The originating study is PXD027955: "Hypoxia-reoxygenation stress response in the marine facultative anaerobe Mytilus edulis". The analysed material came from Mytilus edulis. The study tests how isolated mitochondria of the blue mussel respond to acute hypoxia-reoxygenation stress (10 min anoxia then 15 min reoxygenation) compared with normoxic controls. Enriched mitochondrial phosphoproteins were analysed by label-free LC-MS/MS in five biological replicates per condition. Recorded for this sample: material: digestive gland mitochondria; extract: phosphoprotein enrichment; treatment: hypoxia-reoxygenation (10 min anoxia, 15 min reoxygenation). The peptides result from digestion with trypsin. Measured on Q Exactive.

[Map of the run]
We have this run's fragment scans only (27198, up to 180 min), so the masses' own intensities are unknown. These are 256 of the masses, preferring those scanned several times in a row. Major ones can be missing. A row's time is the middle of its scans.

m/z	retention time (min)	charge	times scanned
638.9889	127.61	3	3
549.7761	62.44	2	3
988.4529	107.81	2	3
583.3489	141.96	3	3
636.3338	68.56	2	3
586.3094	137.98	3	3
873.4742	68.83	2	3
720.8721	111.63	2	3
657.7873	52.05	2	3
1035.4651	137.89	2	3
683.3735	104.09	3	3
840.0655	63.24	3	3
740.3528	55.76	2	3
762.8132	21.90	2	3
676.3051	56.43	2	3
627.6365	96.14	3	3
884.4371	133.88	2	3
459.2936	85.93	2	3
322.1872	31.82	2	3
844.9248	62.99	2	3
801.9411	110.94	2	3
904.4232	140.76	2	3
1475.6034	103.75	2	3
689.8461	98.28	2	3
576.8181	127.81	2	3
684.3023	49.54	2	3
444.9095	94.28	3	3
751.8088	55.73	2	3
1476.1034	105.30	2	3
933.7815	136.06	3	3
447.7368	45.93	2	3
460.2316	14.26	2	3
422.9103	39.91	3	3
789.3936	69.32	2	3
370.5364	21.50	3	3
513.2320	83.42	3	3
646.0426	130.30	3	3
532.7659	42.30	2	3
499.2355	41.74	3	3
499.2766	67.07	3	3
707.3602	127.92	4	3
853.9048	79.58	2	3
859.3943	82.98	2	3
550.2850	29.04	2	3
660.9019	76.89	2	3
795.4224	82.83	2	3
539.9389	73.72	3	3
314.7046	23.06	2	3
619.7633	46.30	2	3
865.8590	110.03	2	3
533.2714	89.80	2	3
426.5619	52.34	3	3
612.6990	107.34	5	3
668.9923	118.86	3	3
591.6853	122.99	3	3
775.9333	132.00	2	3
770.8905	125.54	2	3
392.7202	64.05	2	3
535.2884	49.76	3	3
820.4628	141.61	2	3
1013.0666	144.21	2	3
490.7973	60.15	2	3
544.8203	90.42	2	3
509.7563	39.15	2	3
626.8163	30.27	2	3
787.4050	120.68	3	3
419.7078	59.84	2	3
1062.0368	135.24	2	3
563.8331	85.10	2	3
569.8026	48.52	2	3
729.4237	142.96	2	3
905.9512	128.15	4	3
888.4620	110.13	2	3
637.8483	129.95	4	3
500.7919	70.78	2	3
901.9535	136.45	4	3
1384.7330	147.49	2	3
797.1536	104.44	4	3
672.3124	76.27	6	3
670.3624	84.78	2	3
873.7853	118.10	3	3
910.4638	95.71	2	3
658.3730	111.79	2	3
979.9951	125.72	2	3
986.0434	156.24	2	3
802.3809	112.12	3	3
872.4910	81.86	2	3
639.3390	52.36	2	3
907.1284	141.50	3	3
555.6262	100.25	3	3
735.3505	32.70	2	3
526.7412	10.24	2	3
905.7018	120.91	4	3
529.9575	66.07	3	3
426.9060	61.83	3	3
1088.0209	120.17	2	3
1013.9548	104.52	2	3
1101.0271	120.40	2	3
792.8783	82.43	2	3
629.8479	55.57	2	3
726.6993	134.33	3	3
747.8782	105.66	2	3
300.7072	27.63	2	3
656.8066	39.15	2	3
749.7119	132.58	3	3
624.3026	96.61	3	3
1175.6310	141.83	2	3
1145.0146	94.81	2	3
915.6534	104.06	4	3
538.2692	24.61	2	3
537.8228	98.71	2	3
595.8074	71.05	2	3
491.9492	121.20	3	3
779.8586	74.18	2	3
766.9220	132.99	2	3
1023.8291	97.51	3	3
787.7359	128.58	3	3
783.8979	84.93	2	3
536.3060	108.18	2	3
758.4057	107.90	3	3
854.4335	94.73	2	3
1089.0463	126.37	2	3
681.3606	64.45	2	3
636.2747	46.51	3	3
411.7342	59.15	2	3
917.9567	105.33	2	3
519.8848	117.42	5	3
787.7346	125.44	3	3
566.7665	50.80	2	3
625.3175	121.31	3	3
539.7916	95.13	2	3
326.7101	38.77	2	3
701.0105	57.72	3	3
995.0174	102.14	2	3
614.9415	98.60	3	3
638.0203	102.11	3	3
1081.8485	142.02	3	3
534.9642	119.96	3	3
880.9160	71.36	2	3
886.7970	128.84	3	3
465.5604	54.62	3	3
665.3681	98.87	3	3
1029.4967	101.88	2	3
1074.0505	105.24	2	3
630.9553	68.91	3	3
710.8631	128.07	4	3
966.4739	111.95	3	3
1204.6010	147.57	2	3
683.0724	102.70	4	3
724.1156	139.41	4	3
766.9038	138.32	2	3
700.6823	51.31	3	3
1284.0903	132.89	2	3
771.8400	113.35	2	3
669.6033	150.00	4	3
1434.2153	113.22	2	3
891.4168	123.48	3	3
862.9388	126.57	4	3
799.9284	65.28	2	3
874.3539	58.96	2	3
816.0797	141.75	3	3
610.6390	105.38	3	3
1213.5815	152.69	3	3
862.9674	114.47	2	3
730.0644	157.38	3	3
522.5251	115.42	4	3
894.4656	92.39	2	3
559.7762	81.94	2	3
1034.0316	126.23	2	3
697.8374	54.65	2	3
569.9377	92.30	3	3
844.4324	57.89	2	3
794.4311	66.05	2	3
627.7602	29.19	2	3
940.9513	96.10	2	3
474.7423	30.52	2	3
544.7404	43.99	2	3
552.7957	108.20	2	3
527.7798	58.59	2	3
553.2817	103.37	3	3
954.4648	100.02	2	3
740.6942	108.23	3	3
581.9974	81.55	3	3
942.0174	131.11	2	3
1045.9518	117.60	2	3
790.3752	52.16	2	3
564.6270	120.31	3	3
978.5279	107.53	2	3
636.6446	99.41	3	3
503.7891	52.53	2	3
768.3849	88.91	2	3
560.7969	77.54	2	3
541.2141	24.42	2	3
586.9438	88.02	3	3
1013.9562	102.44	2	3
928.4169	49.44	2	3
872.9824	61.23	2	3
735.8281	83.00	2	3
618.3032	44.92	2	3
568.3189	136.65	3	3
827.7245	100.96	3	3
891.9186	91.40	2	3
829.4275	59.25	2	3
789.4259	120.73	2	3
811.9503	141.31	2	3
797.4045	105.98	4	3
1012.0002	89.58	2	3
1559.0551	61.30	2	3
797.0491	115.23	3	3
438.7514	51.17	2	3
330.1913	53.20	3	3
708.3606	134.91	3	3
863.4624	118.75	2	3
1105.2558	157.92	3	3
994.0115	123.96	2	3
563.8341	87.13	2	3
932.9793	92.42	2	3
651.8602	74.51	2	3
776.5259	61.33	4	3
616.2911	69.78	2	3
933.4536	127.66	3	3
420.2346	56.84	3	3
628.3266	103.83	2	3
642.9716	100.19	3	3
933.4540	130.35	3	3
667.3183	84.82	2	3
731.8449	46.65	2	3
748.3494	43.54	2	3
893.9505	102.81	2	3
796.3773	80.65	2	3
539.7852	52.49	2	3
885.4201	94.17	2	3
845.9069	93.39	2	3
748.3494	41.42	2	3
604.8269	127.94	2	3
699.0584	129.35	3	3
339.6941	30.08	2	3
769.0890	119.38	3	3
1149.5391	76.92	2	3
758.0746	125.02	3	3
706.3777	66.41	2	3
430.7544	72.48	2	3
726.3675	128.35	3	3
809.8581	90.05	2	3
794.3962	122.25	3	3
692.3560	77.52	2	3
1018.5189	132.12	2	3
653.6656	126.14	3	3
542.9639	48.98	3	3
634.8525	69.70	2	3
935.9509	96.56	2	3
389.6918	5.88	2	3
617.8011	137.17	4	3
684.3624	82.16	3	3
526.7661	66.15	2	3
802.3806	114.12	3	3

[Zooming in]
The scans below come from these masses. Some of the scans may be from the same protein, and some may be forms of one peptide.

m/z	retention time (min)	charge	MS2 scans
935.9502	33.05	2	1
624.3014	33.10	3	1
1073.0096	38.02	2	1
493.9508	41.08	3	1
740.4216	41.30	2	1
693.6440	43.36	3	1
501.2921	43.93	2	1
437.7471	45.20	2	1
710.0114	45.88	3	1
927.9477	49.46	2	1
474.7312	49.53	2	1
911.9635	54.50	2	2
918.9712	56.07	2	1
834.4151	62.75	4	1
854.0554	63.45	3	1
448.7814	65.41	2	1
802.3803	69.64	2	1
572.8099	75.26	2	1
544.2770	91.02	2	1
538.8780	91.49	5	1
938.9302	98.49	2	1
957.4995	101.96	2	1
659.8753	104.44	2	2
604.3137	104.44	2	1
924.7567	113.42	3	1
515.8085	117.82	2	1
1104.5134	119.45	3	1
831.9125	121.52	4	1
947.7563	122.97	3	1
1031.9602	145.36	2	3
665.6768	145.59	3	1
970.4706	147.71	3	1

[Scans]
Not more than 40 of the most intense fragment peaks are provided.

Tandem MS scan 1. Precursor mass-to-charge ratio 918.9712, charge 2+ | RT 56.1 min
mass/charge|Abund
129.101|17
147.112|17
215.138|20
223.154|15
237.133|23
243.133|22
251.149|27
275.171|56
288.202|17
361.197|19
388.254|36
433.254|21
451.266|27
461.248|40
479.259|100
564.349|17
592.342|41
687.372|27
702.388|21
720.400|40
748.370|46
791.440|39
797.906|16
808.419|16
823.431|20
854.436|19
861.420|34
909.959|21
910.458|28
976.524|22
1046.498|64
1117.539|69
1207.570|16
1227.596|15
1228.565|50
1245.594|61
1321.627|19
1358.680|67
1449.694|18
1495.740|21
Proposed sequence: EIVHLQAGQC[Propionamide]GNQIGAK
Estimated probability: 45%
Alternatives: EIVHIQAGQC[Propionamide]GNQIGAK (confidence 45%)
The sequence fits with Ile and with Leu.
Peak identities under the best match: 147.112 y1 | 275.171 y3 | 388.254 y4 | 687.372 y7 | 861.420 y8 | 1046.498 y10 | 1117.539 y11 | 1245.594 y12 | 1358.680 y13 | 1495.740 y14 | 748.370 y14^2+ | 797.906 y15^2+ | 243.133 b2 | 479.259 b4 | 592.342 b5 | 720.400 b6 | 791.440 b7 | 976.524 b9 | 1207.570 b11 | 1321.627 b12 | 1449.694 b13 | 129.101 y1-H2O | 1228.565 y12-NH3 | 461.248 b4-H2O | 702.388 b6-H2O | 215.138 a2 | 451.266 a4 | 564.349 a5 | 909.959 prec-H2O^2+ | 910.458 prec-NH3^2+ | 223.154 int. HL-CO | 237.133 int. VH | 251.149 int. HL

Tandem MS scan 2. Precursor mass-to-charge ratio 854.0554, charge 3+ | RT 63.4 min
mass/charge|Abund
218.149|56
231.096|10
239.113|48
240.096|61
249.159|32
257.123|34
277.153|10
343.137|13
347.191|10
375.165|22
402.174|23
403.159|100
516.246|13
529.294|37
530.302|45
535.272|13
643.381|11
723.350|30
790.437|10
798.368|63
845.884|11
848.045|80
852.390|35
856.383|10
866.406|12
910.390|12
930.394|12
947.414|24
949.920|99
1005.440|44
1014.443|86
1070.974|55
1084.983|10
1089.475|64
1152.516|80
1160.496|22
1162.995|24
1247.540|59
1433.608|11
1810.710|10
Proposed sequence: QQYLESTDEREESIESTSTEAK
Estimated probability: 90%
Peak identities: 218.149 y2 | 347.191 y3 | 535.272 y5 | 723.350 y7 | 852.390 y8 | 798.368 y14^2+ | 949.920 y17^2+ | 1014.443 y18^2+ | 1152.516 y20^2+ | 257.123 b2 | 1005.440 y18-H2O^2+ | 239.113 b2-H2O | 240.096 b2-NH3 | 402.174 b3-H2O | 403.159 b3-NH3 | 516.246 b4-NH3 | 947.414 b8-H2O | 845.884 b14-H2O^2+ | 910.390 b15-H2O^2+ | 1162.995 b20-H2O^2+ | 848.045 prec-H2O^3+ | 231.096 int. TE | 249.159 int. YL-CO | 277.153 int. YL

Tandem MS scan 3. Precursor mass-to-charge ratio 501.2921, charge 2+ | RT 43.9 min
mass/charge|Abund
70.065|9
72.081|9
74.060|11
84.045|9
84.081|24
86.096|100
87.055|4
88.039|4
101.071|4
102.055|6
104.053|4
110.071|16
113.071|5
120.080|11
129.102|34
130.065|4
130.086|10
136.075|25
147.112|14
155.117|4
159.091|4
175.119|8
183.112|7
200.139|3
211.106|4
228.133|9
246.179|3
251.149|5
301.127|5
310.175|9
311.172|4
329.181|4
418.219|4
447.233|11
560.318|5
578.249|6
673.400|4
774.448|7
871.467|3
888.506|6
Proposed sequence: INTLLHYK
Estimated probability: 99%
Peak identities: 147.112 y1 | 310.175 y2 | 447.233 y3 | 560.318 y4 | 673.400 y5 | 774.448 y6 | 228.133 b2 | 329.181 b3 | 129.102 y1-H2O | 130.086 y1-NH3 | 871.467 y7-NH3 | 211.106 b2-NH3 | 311.172 b3-H2O | 200.139 a2 | 251.149 int. LH | 301.127 int. HY | 74.060 immonium T | 84.081 immonium K-NH3 | 86.096 immonium L/I | 87.055 immonium N | 110.071 immonium H | 136.075 immonium Y

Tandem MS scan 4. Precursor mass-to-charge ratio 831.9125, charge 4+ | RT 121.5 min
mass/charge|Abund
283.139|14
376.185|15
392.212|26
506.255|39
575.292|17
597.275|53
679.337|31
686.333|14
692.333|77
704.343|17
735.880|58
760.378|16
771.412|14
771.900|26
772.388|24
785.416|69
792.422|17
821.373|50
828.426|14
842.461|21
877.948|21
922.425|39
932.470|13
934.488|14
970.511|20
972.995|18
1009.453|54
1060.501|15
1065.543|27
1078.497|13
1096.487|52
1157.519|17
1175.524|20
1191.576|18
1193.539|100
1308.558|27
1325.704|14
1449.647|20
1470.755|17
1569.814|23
Proposed sequence: NAPFSSRPIKDDVDLVLFDPSSTEWNSGTK with an M+2 precursor
Estimated probability: 99%
Peak identities: 392.212 y4 | 506.255 y5 | 692.333 y6 | 821.373 y7 | 922.425 y8 | 1009.453 y9 | 1096.487 y10 | 1193.539 y11 | 597.275 y11^2+ | 1308.558 y12 | 283.139 b3 | 760.378 b7 | 970.511 b9 | 828.426 b15^2+ | 877.948 b16^2+ | 934.488 b17^2+ | 1065.543 b19^2+ | 1175.524 y11-H2O | 376.185 int. LFD | 575.292 int. PFSSR

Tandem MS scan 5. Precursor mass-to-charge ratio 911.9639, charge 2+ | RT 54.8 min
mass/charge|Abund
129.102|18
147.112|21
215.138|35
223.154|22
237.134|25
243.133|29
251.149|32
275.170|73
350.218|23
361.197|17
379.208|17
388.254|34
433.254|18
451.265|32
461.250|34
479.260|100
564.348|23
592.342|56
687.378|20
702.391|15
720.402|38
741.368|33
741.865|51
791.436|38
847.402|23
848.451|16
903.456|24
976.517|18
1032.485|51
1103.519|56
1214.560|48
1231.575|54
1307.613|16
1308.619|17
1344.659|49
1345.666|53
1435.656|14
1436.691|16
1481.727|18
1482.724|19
Proposed sequence: EIVHLQAGQC[Carbamidomethyl]GNQIGAK
Estimated probability: 50%
Alternatives: EIVHIQAGQC[Carbamidomethyl]GNQIGAK (confidence 50%)
The sequence fits with Ile and with Leu.
Peak identities under the best match: 147.112 y1 | 275.170 y3 | 388.254 y4 | 687.378 y7 | 847.402 y8 | 1032.485 y10 | 1103.519 y11 | 1231.575 y12 | 1344.659 y13 | 1481.727 y14 | 741.368 y14^2+ | 243.133 b2 | 479.260 b4 | 592.342 b5 | 720.402 b6 | 791.436 b7 | 848.451 b8 | 976.517 b9 | 1307.613 b12 | 1435.656 b13 | 129.102 y1-H2O | 1214.560 y12-NH3 | 461.250 b4-H2O | 702.391 b6-H2O | 215.138 a2 | 451.265 a4 | 564.348 a5 | 903.456 prec-NH3^2+ | 223.154 int. HL-CO | 237.134 int. VH | 251.149 int. HL | 350.218 int. IVH | 379.208 int. HLQ | 741.865 y14^2+ M+1 | 1308.619 b12 M+1 | 1345.666 y13 M+1 | 1482.724 y14 M+1

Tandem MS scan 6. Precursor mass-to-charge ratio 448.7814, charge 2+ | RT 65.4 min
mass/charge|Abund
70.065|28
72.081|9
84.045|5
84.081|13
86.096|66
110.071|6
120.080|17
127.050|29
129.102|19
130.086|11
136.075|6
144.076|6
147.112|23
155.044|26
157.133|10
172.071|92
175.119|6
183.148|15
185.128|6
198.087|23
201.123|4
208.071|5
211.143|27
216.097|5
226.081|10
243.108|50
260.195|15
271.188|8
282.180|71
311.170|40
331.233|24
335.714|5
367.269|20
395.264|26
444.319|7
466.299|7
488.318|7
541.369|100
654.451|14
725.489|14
Proposed sequence: GNALPLAIK
Estimated probability: 99%
Peak identities: 147.112 y1 | 260.195 y2 | 331.233 y3 | 444.319 y4 | 541.369 y5 | 271.188 y5^2+ | 654.451 y6 | 725.489 y7 | 172.071 b2 | 243.108 b3 | 129.102 y1-H2O | 130.086 y1-NH3 | 155.044 b2-NH3 | 226.081 b3-NH3 | 144.076 a2 | 157.133 int. AL-CO | 183.148 int. LP-CO | 185.128 int. AL | 211.143 int. LP | 282.180 int. ALP | 395.264 int. ALPL | 70.065 immonium P | 84.081 immonium K-NH3 | 86.096 immonium L/I

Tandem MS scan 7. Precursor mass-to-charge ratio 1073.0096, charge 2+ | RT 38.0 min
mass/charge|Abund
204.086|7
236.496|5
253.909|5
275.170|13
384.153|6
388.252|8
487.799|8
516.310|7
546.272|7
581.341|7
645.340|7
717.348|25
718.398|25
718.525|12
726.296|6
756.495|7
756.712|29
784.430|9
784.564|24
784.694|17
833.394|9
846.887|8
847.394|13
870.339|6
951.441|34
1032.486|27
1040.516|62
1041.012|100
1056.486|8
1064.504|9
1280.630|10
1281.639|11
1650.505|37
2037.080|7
Proposed sequence: M[Oxidation]REIVHMQAGQC[Carbamidomethyl]GNQIGAK with an M+1 precursor
Estimated probability: 85%
Peak identities: 275.170 y3 | 388.252 y4 | 516.310 y5 | 847.394 y8 | 1032.486 y10 | 546.272 b4 | 645.340 b5 | 581.341 b5-CH4SO | 718.398 b6-CH4SO

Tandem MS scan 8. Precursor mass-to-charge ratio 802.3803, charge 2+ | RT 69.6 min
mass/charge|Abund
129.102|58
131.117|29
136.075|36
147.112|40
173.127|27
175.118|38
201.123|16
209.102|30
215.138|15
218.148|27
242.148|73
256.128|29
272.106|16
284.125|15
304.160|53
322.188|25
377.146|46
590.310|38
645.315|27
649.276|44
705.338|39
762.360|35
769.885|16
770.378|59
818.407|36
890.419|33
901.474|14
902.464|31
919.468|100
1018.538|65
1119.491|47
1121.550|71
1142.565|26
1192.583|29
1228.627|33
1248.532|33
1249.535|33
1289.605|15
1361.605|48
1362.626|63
Proposed sequence: LQLENDQITEDER with an M+1 precursor
Estimated probability: 99%
Peak identities: 175.118 y1 | 304.160 y2 | 649.276 y5 | 762.360 y6 | 890.419 y7 | 1119.491 y9 | 1248.532 y10 | 1361.605 y11 | 242.148 b2 | 1249.535 y10 M+1

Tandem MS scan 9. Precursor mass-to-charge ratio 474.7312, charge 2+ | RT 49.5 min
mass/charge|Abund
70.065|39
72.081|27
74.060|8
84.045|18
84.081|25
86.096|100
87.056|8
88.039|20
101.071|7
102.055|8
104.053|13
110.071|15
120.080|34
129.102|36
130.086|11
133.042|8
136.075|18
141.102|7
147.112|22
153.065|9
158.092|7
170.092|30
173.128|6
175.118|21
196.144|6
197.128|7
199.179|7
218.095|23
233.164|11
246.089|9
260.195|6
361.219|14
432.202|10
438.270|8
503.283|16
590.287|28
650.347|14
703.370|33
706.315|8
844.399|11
Proposed sequence: NMLNDVSR
Estimated probability: 95%
Peak identities: 175.118 y1 | 361.219 y3 | 590.287 y5 | 703.370 y6 | 246.089 b2 | 158.092 y1-NH3 | 87.056 a1 | 218.095 a2 | 72.081 immonium V | 86.096 immonium L/I | 88.039 immonium D | 104.053 immonium M

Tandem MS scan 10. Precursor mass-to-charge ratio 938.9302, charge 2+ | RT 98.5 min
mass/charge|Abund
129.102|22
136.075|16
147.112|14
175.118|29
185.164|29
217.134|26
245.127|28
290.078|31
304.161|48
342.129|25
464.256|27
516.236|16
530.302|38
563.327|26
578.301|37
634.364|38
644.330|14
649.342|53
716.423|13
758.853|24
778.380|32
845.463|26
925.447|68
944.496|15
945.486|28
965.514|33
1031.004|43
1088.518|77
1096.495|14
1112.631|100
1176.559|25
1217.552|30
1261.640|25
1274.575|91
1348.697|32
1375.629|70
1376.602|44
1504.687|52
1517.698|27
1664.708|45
Proposed sequence: IVC[Carbamidomethyl]ETGEYFEAFQQR
Estimated probability: 99%
Peak identities: 175.118 y1 | 578.301 y4 | 649.342 y5 | 778.380 y6 | 925.447 y7 | 1088.518 y8 | 1217.552 y9 | 1274.575 y10 | 1375.629 y11 | 1504.687 y12 | 1664.708 y13 | 185.164 a2 | 290.078 int. C[Carbamidomethyl]E | 136.075 immonium Y

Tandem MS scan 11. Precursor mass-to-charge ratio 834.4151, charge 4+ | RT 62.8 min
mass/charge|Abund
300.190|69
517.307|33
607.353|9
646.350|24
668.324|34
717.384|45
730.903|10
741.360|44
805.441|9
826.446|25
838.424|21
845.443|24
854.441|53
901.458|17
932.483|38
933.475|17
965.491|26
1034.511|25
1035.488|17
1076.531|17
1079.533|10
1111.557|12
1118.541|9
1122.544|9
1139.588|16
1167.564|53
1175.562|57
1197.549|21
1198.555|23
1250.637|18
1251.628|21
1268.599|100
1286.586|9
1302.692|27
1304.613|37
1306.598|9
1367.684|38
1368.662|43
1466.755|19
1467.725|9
Proposed sequence: RQPTGSNLPNGKPLPEDQVEGGESQAETLQR with an M+2 precursor
Estimated probability: 98%
Peak identities: 517.307 y4 | 646.350 y5 | 717.384 y6 | 845.443 y7 | 932.483 y8 | 1118.541 y10 | 1175.562 y11 | 1304.613 y12 | 741.360 b7 | 854.441 b8 | 1122.544 b11 | 1250.637 b12 | 730.903 b14^2+ | 901.458 b17^2+ | 965.491 b18^2+ | 1079.533 b20^2+ | 1286.586 y12-H2O | 1467.725 y28-NH3^2+ | 933.475 b9-H2O | 826.446 a8 | 607.353 int. PNGKPL

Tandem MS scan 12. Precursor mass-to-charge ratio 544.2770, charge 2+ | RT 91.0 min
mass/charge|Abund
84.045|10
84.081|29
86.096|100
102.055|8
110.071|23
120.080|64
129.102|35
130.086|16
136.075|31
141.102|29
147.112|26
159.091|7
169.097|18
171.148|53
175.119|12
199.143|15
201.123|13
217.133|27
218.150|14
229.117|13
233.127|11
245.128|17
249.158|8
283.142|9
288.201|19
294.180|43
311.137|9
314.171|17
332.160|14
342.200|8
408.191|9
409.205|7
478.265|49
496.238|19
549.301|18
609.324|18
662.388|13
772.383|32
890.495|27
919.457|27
Proposed sequence: APFYISDFK
Estimated probability: 99%
Peak identities: 147.112 y1 | 294.180 y2 | 409.205 y3 | 496.238 y4 | 609.324 y5 | 772.383 y6 | 919.457 y7 | 169.097 b2 | 129.102 y1-H2O | 130.086 y1-NH3 | 141.102 a2 | 201.123 int. IS | 217.133 int. PF-CO | 245.128 int. PF | 283.142 int. FY-CO | 311.137 int. FY | 408.191 int. PFY | 84.081 immonium K-NH3 | 86.096 immonium L/I | 120.080 immonium F | 136.075 immonium Y
Probably co-isolated: VVDLLAPYAK [z=2] - 199.143 b2 | 218.150 y2 | 314.171 b3 | 478.265 y4 | 549.301 y5 | 662.388 y6 | 890.495 y8

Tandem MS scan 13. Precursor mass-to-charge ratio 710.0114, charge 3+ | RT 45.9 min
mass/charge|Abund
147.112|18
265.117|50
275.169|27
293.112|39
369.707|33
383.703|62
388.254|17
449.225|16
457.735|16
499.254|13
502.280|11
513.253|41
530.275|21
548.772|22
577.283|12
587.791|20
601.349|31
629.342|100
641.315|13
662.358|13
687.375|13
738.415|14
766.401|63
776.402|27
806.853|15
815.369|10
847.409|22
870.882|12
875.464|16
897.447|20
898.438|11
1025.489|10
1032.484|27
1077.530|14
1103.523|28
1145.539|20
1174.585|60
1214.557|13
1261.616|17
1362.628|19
Proposed sequence: MREIVHMQAGQC[Carbamidomethyl]GNQIGAK
Estimated probability: 99%
Peak identities: 147.112 y1 | 275.169 y3 | 388.254 y4 | 687.375 y7 | 847.409 y8 | 1032.484 y10 | 1103.523 y11 | 1362.628 y13 | 530.275 b4 | 629.342 b5 | 766.401 b6 | 383.703 b6^2+ | 897.447 b7 | 449.225 b7^2+ | 1025.489 b8 | 513.253 b8^2+ | 548.772 b9^2+ | 577.283 b10^2+ | 641.315 b11^2+ | 806.853 b14^2+ | 870.882 b15^2+ | 1214.557 y12-NH3 | 502.280 a4 | 601.349 a5

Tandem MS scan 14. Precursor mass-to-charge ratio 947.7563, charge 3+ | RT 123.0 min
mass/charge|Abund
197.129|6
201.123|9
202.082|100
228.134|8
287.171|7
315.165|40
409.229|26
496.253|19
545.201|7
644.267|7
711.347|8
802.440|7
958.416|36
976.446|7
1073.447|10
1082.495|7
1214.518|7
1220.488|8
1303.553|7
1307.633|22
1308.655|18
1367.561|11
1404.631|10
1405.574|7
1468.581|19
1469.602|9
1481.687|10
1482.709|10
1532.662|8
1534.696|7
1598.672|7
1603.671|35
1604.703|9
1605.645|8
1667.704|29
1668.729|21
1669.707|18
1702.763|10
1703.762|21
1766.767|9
Proposed sequence: SNIVDSC[Carbamidomethyl]LSVVAQTFM[Oxidation]DSC[Carbamidomethyl]SQSPHR
Estimated probability: 99%
Peak identities: 409.229 y3 | 711.347 y6 | 958.416 y8 | 1073.447 y9 | 1220.488 y10 | 1367.561 y11 | 1468.581 y12 | 1667.704 y14 | 1766.767 y15 | 1214.518 y21^2+ | 202.082 b2 | 315.165 b3 | 976.446 b9 | 1303.553 y11-CH4SO | 1532.662 y13-CH4SO | 1702.763 y15-CH4SO | 287.171 a3 | 201.123 int. LS | 228.134 int. NI | 1703.762 y15-CH4SO M+1

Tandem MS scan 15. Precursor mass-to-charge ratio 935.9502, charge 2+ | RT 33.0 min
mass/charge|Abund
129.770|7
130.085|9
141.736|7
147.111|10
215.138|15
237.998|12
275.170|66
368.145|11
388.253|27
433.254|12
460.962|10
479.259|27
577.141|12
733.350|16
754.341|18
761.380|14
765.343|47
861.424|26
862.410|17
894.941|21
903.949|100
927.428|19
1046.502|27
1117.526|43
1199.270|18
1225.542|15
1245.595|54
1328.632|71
Against scan 13, the neutral mass is about 257.13 Da lighter. Recurring here: scan 13's y1, y3 and y4.
Proposed sequence: EIVHM[Oxidation]QAGQC[Propionamide]GNQIGAK
Estimated probability: 70%
Peak identities: 147.111 y1 | 275.170 y3 | 388.253 y4 | 861.424 y8 | 1046.502 y10 | 1117.526 y11 | 1245.595 y12 | 765.343 y14^2+ | 479.259 b4 | 754.341 b6 | 130.085 y1-NH3 | 1328.632 y13-CH4SO | 733.350 y14-CH4SO^2+ | 215.138 a2 | 903.949 prec-CH4SO^2+ | 927.428 prec-NH3^2+

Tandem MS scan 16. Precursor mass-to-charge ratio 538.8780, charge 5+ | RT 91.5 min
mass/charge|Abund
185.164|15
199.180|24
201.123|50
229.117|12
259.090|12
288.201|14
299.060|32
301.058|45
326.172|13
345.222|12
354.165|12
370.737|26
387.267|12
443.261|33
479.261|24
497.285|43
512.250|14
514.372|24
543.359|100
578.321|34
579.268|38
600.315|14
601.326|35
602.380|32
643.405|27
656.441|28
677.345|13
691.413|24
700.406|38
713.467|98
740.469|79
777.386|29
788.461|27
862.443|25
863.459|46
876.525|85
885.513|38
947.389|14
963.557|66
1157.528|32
Proposed sequence: EEIIPIAAHHDQTGEYPWEVVKK with an M+1 precursor
Estimated probability: 60%
Peak identities: 602.380 y5 | 788.461 y6 | 885.513 y7 | 443.261 y7^2+ | 259.090 b2 | 354.165 b3-H2O

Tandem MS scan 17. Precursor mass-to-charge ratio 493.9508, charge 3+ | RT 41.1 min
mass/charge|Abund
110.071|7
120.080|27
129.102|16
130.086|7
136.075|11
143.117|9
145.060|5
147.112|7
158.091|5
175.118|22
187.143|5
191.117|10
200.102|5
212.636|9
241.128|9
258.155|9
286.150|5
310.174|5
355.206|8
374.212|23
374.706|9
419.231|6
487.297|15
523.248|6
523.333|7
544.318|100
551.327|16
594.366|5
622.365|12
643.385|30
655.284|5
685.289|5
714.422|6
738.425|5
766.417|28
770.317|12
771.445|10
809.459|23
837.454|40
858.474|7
Proposed sequence: TRPPVASGAVGLAQR
Estimated probability: 99%
Peak identities: 175.118 y1 | 374.212 y3 | 487.297 y4 | 544.318 y5 | 643.385 y6 | 714.422 y7 | 771.445 y8 | 858.474 y9 | 258.155 b2 | 355.206 b3 | 551.327 b5 | 622.365 b6 | 766.417 b8 | 837.454 b9 | 419.231 b9^2+ | 158.091 y1-NH3 | 286.150 y2-NH3 | 241.128 b2-NH3 | 374.706 b8-H2O^2+ | 523.333 a5 | 594.366 a6 | 738.425 a8 | 809.459 a9 | 145.060 int. SG | 200.102 int. AQ

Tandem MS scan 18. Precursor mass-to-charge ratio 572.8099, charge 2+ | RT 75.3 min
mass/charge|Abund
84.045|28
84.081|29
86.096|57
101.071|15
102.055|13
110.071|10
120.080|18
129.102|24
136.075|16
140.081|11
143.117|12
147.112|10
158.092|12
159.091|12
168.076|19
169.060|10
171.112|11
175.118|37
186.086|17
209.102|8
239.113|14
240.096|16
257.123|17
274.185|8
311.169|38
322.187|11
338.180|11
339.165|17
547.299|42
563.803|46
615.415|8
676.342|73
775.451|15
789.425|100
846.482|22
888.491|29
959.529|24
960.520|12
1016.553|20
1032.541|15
Proposed sequence: QGAVLEC[Carbamidomethyl]LVR
Estimated probability: 99%
Peak identities: 175.118 y1 | 274.185 y2 | 547.299 y4 | 676.342 y5 | 789.425 y6 | 888.491 y7 | 959.529 y8 | 1016.553 y9 | 186.086 b2 | 257.123 b3 | 168.076 b2-H2O | 169.060 b2-NH3 | 239.113 b3-H2O | 240.096 b3-NH3 | 338.180 b4-H2O | 339.165 b4-NH3 | 101.071 a1 | 158.092 a2 | 563.803 prec-H2O^2+ | 143.117 int. AV-CO | 171.112 int. AV | 84.045 immonium E-H2O | 86.096 immonium L/I | 102.055 immonium E

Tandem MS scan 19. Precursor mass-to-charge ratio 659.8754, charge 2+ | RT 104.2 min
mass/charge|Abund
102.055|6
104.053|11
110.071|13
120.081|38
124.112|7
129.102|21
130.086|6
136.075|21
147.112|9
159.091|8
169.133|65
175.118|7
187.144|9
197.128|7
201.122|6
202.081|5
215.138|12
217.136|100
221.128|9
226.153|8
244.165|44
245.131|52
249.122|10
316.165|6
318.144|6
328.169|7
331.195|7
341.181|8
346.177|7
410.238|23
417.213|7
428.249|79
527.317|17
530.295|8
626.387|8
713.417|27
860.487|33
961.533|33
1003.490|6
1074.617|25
Proposed sequence: IMLTFSVVPSPK
Estimated probability: 99%
Peak identities: 147.112 y1 | 244.165 y2 | 331.195 y3 | 428.249 y4 | 527.317 y5 | 626.387 y6 | 713.417 y7 | 860.487 y8 | 961.533 y9 | 1074.617 y10 | 245.131 b2 | 129.102 y1-H2O | 130.086 y1-NH3 | 226.153 y2-H2O | 410.238 y4-H2O | 217.136 a2 | 169.133 int. VP-CO | 187.144 int. LT-CO | 197.128 int. VP | 215.138 int. LT | 221.128 int. TF-CO | 249.122 int. TF | 328.169 int. MLT-H2O | 346.177 int. MLT | 104.053 immonium M | 120.081 immonium F

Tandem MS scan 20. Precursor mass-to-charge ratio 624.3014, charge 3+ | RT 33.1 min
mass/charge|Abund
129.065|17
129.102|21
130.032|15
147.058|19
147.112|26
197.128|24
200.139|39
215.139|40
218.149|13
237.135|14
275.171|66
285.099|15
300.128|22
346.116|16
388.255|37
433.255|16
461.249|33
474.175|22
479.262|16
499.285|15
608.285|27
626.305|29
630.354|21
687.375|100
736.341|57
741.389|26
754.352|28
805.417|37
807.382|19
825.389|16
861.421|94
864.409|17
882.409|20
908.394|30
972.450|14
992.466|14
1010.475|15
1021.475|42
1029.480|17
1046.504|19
Compared with scan 13, the neutral mass is about 257.13 Da lighter. The peaks in common include scan 13's y1, y3, y4 and y7.
Proposed sequence: EIVHM[Oxidation]QAGQC[Propionamide]GNQIGAK
Estimated probability: 90%
Peak identities: 147.112 y1 | 218.149 y2 | 275.171 y3 | 388.255 y4 | 630.354 y6 | 687.375 y7 | 861.421 y8 | 1046.504 y10 | 479.262 b4 | 754.352 b6 | 825.389 b7 | 882.409 b8 | 1010.475 b9 | 129.102 y1-H2O | 200.139 y2-H2O | 499.285 y5-NH3 | 972.450 y9-NH3 | 1029.480 y10-NH3 | 461.249 b4-H2O | 608.285 b5-H2O | 736.341 b6-H2O | 807.382 b7-H2O | 864.409 b8-H2O | 992.466 b9-H2O | 215.139 a2 | 129.065 int. AG | 237.135 int. VH | 285.099 int. HM[Oxidation] | 300.128 int. GNQ | 346.116 int. C[Propionamide]GN | 474.175 int. QC[Propionamide]GN

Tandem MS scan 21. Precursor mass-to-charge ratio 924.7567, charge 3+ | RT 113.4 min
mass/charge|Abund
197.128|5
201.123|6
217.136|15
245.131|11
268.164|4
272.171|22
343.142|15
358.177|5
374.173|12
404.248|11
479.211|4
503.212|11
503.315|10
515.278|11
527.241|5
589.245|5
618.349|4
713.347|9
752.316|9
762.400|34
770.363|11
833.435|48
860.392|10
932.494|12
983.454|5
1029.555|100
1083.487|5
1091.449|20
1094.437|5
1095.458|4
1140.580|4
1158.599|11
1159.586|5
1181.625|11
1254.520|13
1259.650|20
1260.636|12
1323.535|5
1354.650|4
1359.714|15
Proposed sequence: MLEEPLM[Oxidation]C[Carbamidomethyl]AYC[Carbamidomethyl]VTEPVAGSDVSGIK
Estimated probability: 99%
Peak identities: 404.248 y4 | 503.315 y5 | 618.349 y6 | 762.400 y8 | 833.435 y9 | 932.494 y10 | 1029.555 y11 | 515.278 y11^2+ | 1158.599 y12 | 1259.650 y13 | 245.131 b2 | 374.173 b3 | 503.212 b4 | 713.347 b6 | 860.392 b7 | 1091.449 b9 | 1254.520 b10 | 1140.580 y12-H2O | 217.136 a2 | 197.128 int. PV | 201.123 int. VT | 268.164 int. PVA | 358.177 int. PLM[Oxidation] | 527.241 int. PVAGSD | 589.245 int. PLM[Oxidation]C[Carbamidomethyl]A

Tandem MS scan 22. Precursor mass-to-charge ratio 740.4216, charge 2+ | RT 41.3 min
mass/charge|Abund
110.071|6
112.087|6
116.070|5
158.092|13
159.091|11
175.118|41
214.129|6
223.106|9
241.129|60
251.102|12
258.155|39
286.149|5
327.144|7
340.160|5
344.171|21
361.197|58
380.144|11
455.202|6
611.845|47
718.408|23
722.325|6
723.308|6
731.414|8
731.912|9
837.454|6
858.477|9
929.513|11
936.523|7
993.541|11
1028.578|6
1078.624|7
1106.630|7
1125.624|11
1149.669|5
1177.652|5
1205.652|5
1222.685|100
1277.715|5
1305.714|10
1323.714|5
Same neutral mass as scan 17, at another charge and at about the same time. Recurring here: that scan's b2, b9, y1 and y9.
Proposed sequence: TRPPVASGAVGLAQR
Estimated probability: 99%
Peak identities: 175.118 y1 | 858.477 y9 | 929.513 y10 | 1028.578 y11 | 1125.624 y12 | 1222.685 y13 | 611.845 y13^2+ | 258.155 b2 | 837.454 b9 | 936.523 b10 | 993.541 b11 | 1106.630 b12 | 1305.714 b14 | 158.092 y1-NH3 | 286.149 y2-NH3 | 1205.652 y13-NH3 | 241.129 b2-NH3 | 731.414 prec-H2O^2+ | 731.912 prec-NH3^2+ | 112.087 immonium R-NH3

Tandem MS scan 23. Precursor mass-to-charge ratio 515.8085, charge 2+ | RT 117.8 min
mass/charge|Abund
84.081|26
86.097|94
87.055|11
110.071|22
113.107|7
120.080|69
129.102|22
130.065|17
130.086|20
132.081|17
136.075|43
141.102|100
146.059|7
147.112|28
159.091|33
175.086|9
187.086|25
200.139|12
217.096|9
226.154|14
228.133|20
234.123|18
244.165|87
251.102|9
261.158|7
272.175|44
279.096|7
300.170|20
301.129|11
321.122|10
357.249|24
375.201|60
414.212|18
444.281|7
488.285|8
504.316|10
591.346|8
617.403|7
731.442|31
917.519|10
Proposed sequence: YLHIFIPK
Estimated probability: 99%
Peak identities: 147.112 y1 | 244.165 y2 | 357.249 y3 | 504.316 y4 | 617.403 y5 | 414.212 b3 | 129.102 y1-H2O | 130.086 y1-NH3 | 226.154 y2-H2O | 261.158 int. IF | 84.081 immonium K-NH3 | 86.097 immonium L/I | 110.071 immonium H | 120.080 immonium F | 136.075 immonium Y

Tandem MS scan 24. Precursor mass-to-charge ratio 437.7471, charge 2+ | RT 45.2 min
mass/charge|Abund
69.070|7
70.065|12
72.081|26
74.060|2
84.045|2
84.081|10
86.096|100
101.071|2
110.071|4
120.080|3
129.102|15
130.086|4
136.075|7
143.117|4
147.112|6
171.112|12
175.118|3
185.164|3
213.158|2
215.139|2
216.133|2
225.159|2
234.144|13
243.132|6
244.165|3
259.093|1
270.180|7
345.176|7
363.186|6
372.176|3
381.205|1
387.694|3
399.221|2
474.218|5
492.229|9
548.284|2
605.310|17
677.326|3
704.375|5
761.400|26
Proposed sequence: IGVLEESK
Estimated probability: 99%
Peak identities: 147.112 y1 | 234.144 y2 | 363.186 y3 | 492.229 y4 | 605.310 y5 | 704.375 y6 | 761.400 y7 | 381.205 y7^2+ | 171.112 b2 | 270.180 b3 | 129.102 y1-H2O | 130.086 y1-NH3 | 216.133 y2-H2O | 345.176 y3-H2O | 474.218 y4-H2O | 143.117 a2 | 185.164 int. VL-CO | 213.158 int. VL | 215.139 int. LE-CO | 243.132 int. LE | 259.093 int. EE | 372.176 int. LEE | 399.221 int. GVLE | 72.081 immonium V | 84.045 immonium E-H2O | 84.081 immonium K-NH3 | 86.096 immonium L/I

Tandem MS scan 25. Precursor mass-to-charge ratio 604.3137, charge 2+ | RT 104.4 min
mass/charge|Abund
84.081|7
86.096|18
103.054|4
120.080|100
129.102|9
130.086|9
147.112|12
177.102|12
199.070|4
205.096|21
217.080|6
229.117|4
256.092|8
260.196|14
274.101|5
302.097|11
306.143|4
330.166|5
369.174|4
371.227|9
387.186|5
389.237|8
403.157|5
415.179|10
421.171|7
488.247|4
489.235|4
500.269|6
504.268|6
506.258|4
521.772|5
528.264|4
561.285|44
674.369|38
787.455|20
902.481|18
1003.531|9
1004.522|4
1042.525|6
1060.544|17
Proposed sequence: FGTDLLGDELK
Estimated probability: 99%
Peak identities: 147.112 y1 | 260.196 y2 | 389.237 y3 | 504.268 y4 | 561.285 y5 | 674.369 y6 | 787.455 y7 | 902.481 y8 | 1003.531 y9 | 1060.544 y10 | 205.096 b2 | 306.143 b3 | 421.171 b4 | 129.102 y1-H2O | 130.086 y1-NH3 | 371.227 y3-H2O | 521.772 y10-H2O^2+ | 403.157 b4-H2O | 177.102 a2 | 199.070 int. TD-H2O | 217.080 int. TD | 229.117 int. DL | 256.092 int. GTD-H2O | 274.101 int. GTD | 302.097 int. GDE | 330.166 int. TDL | 387.186 int. GTDL | 415.179 int. LGDE | 84.081 immonium K-NH3 | 86.096 immonium L/I | 120.080 immonium F

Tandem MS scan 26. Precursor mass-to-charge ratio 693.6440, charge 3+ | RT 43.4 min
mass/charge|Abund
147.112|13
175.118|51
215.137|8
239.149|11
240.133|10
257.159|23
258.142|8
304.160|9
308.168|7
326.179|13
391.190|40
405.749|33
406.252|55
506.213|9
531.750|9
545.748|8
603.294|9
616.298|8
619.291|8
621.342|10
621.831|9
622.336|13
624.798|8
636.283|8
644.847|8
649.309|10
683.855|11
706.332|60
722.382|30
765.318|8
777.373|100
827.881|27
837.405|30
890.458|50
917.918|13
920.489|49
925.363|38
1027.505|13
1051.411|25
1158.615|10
Proposed sequence: unassigned

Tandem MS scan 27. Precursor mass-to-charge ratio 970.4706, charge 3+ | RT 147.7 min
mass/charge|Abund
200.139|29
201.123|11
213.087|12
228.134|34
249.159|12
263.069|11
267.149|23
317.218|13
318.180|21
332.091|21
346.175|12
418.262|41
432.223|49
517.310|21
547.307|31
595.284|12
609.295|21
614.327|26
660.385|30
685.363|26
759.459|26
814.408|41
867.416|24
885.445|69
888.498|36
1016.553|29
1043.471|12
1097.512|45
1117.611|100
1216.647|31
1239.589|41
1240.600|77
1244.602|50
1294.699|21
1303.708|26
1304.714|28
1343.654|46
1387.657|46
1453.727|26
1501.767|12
Proposed sequence: none found

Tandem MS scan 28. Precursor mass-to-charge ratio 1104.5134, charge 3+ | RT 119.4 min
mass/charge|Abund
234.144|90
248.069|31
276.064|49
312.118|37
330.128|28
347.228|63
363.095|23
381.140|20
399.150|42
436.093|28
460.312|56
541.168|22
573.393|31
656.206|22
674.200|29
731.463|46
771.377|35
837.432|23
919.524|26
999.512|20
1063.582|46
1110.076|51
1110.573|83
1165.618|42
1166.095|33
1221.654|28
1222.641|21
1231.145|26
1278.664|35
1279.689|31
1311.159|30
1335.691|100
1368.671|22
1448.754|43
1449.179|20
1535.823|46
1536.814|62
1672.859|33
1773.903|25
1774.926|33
Proposed sequence: no peptide assigned

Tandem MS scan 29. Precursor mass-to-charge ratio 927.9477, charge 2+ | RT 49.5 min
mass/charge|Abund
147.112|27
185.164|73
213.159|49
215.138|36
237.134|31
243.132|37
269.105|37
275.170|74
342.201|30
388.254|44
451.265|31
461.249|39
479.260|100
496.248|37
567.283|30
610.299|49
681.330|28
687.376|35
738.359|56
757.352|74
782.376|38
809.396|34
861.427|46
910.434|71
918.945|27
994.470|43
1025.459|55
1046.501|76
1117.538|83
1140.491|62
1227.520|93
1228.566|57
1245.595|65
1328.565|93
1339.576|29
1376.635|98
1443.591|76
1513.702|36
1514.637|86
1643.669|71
Compared with scan 20, this peptide measures about 16.00 Da lighter. Recurring here: that scan's b4, y1, y3, y4, y7, y8 and y10. Moved by the same mass: that scan's b6 to 738.359, b7 to 809.396, b9 to 994.470.
Proposed sequence: EIVHMQAGQC[Propionamide]GNQIGAK
Estimated probability: 90%
Peak identities: 147.112 y1 | 275.170 y3 | 388.254 y4 | 687.376 y7 | 861.427 y8 | 1046.501 y10 | 1117.538 y11 | 1245.595 y12 | 1376.635 y13 | 1513.702 y14 | 757.352 y14^2+ | 243.132 b2 | 342.201 b3 | 479.260 b4 | 610.299 b5 | 738.359 b6 | 809.396 b7 | 994.470 b9 | 1339.576 b12 | 1228.566 y12-NH3 | 461.249 b4-H2O | 215.138 a2 | 451.265 a4 | 918.945 prec-H2O^2+ | 185.164 int. IV-CO | 213.159 int. IV | 237.134 int. VH | 269.105 int. HM

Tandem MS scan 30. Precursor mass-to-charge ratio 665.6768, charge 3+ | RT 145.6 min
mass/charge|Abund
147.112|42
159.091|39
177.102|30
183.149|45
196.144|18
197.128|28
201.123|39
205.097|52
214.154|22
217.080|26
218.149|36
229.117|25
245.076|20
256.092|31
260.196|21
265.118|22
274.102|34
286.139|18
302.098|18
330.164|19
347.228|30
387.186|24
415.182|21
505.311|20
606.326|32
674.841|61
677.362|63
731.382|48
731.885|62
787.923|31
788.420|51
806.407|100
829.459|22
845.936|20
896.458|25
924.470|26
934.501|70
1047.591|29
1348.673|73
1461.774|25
Proposed sequence: unknown

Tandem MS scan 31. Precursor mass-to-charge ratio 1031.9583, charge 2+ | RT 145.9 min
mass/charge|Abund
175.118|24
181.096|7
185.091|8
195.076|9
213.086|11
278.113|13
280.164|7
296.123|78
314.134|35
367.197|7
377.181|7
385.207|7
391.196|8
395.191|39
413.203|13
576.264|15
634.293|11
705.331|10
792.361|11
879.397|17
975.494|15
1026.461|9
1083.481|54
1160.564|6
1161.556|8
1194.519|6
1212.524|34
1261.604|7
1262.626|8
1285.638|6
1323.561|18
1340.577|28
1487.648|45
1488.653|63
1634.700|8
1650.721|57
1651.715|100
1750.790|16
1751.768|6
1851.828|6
Proposed sequence: unidentified

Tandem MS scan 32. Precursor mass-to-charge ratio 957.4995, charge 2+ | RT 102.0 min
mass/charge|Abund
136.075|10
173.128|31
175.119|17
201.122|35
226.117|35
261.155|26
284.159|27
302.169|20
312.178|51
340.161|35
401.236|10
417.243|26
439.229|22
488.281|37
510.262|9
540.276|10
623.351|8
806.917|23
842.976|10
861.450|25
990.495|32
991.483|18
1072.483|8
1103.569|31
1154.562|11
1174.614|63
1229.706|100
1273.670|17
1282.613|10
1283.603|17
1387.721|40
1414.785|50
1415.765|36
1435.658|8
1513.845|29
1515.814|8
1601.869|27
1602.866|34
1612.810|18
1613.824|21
Proposed sequence: TVTPQNVALEMEIAGVNK
Estimated probability: 99%
Peak identities: 261.155 y2 | 417.243 y4 | 488.281 y5 | 861.450 y8 | 990.495 y9 | 1103.569 y10 | 1174.614 y11 | 1273.670 y12 | 1387.721 y13 | 1612.810 y15 | 806.917 y15^2+ | 201.122 b2 | 302.169 b3 | 284.159 b3-H2O | 173.128 a2 | 226.117 int. PQ | 340.161 int. PQN | 439.229 int. PQNV | 510.262 int. PQNVA | 623.351 int. PQNVAL | 1613.824 y15 M+1

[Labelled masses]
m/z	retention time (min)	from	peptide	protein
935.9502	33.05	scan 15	EIVHM[Oxidation]QAGQC[Propionamide]GNQIGAK (uncertain)	Tubulin beta chain (A0A8S3QW63), if the peptide is right
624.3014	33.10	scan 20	EIVHM[Oxidation]QAGQC[Propionamide]GNQIGAK	Tubulin beta chain (A0A8S3QW63)
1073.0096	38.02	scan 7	M[Oxidation]REIVHMQAGQC[Carbamidomethyl]GNQIGAK with an M+1 precursor	Tubulin beta chain (A0A8S3QW63)
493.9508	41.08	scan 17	TRPPVASGAVGLAQR	Medium-chain specific acyl-CoA dehydrogenase, mitochondrial (A0A8S3UN61)
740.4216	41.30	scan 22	TRPPVASGAVGLAQR	Medium-chain specific acyl-CoA dehydrogenase, mitochondrial (A0A8S3UN61)
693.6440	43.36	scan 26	unlabelled	-
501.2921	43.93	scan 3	INTLLHYK	PLXNA (A0A8S3PQ76)
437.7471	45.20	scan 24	IGVLEESK	Small ribosomal subunit protein uS4 (A0A8S3SK82)
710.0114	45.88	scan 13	MREIVHMQAGQC[Carbamidomethyl]GNQIGAK	Tubulin beta chain (A0A8S3QW63)
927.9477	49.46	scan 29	EIVHMQAGQC[Propionamide]GNQIGAK	Tubulin beta chain (A0A8S3QW63)
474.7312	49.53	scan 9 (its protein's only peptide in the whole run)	NMLNDVSR	PPP1R16A (A0A8S3VCF6) (rests on one peptide)
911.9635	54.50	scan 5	EIVHLQAGQC[Carbamidomethyl]GNQIGAK (I or L uncertain)	a variant or close relative of Tubulin beta chain (A0A8S3QW63)
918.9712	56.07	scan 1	EIVHLQAGQC[Propionamide]GNQIGAK (I or L uncertain)	a variant or close relative of Tubulin beta chain (A0A8S3QW63)
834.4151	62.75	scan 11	RQPTGSNLPNGKPLPEDQVEGGESQAETLQR with an M+2 precursor	Uncharacterized protein (A0A8S3UP95)
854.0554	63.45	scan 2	QQYLESTDEREESIESTSTEAK	PEX11C (A0A8S3QC93)
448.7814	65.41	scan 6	GNALPLAIK	PLXNA (A0A8S3PQ76)
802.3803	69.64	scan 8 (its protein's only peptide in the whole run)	LQLENDQITEDER with an M+1 precursor	Vacuolar protein sorting-associated protein 11 homolog (A0A8S3THX0) (rests on one peptide)
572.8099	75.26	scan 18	QGAVLEC[Carbamidomethyl]LVR	GLG1 (A0A8S3VGQ8)
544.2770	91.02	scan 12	APFYISDFK	Uncharacterized protein (A0A8S3UP95)
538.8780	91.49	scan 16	EEIIPIAAHHDQTGEYPWEVVKK with an M+1 precursor (uncertain)	Medium-chain specific acyl-CoA dehydrogenase, mitochondrial (A0A8S3UN61), if the peptide is right
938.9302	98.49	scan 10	IVC[Carbamidomethyl]ETGEYFEAFQQR	PLXNA (A0A8S3PQ76)
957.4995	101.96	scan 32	TVTPQNVALEMEIAGVNK	PLXNA (A0A8S3PQ76)
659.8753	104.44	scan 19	IMLTFSVVPSPK	Tubulin beta chain (A0A8S3QW63)
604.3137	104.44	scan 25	FGTDLLGDELK	Tetraspanin (A0A8S3TW53)
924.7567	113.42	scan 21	MLEEPLM[Oxidation]C[Carbamidomethyl]AYC[Carbamidomethyl]VTEPVAGSDVSGIK	Medium-chain specific acyl-CoA dehydrogenase, mitochondrial (A0A8S3UN61)
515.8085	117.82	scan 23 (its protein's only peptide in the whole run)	YLHIFIPK	Serpin domain-containing protein (A0A8S3PYQ1) (rests on one peptide)
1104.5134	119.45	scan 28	unlabelled	-
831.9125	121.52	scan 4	NAPFSSRPIKDDVDLVLFDPSSTEWNSGTK with an M+2 precursor	PLXNA (A0A8S3PQ76)
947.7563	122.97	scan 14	SNIVDSC[Carbamidomethyl]LSVVAQTFM[Oxidation]DSC[Carbamidomethyl]SQSPHR	PLXNA (A0A8S3PQ76)
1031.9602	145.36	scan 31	unlabelled	-
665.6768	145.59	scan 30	unlabelled	-
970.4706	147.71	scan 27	unlabelled	-

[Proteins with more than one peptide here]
- Scans 1, 5, 7, 13, 19, 20 and 29: 4 peptides of Tubulin beta chain (MEDL_13752, A0A8S3QW63) or of its close relatives. Scan 15 may belong here too.
- Scans 3, 4, 6, 10, 14 and 32: 6 peptides of PLXNA (MEDL_1020, A0A8S3PQ76). These scans cover residues 482-496, 1122-1151, 1172-1179, 1227-1244, 1302-1310 and 1360-1384 of its 1513 residues.
- Scans 11 and 12: 2 peptides of Uncharacterized protein (MEDL_56150, A0A8S3UP95). These scans cover residues 105-135 and 151-159 of its 208 residues.
- Scans 17, 21 and 22: 2 peptides of Medium-chain specific acyl-CoA dehydrogenase, mitochondrial (MEDL_58753, A0A8S3UN61). These scans cover residues 157-181 and 288-302 of its 394 residues. Scan 16 may belong here too.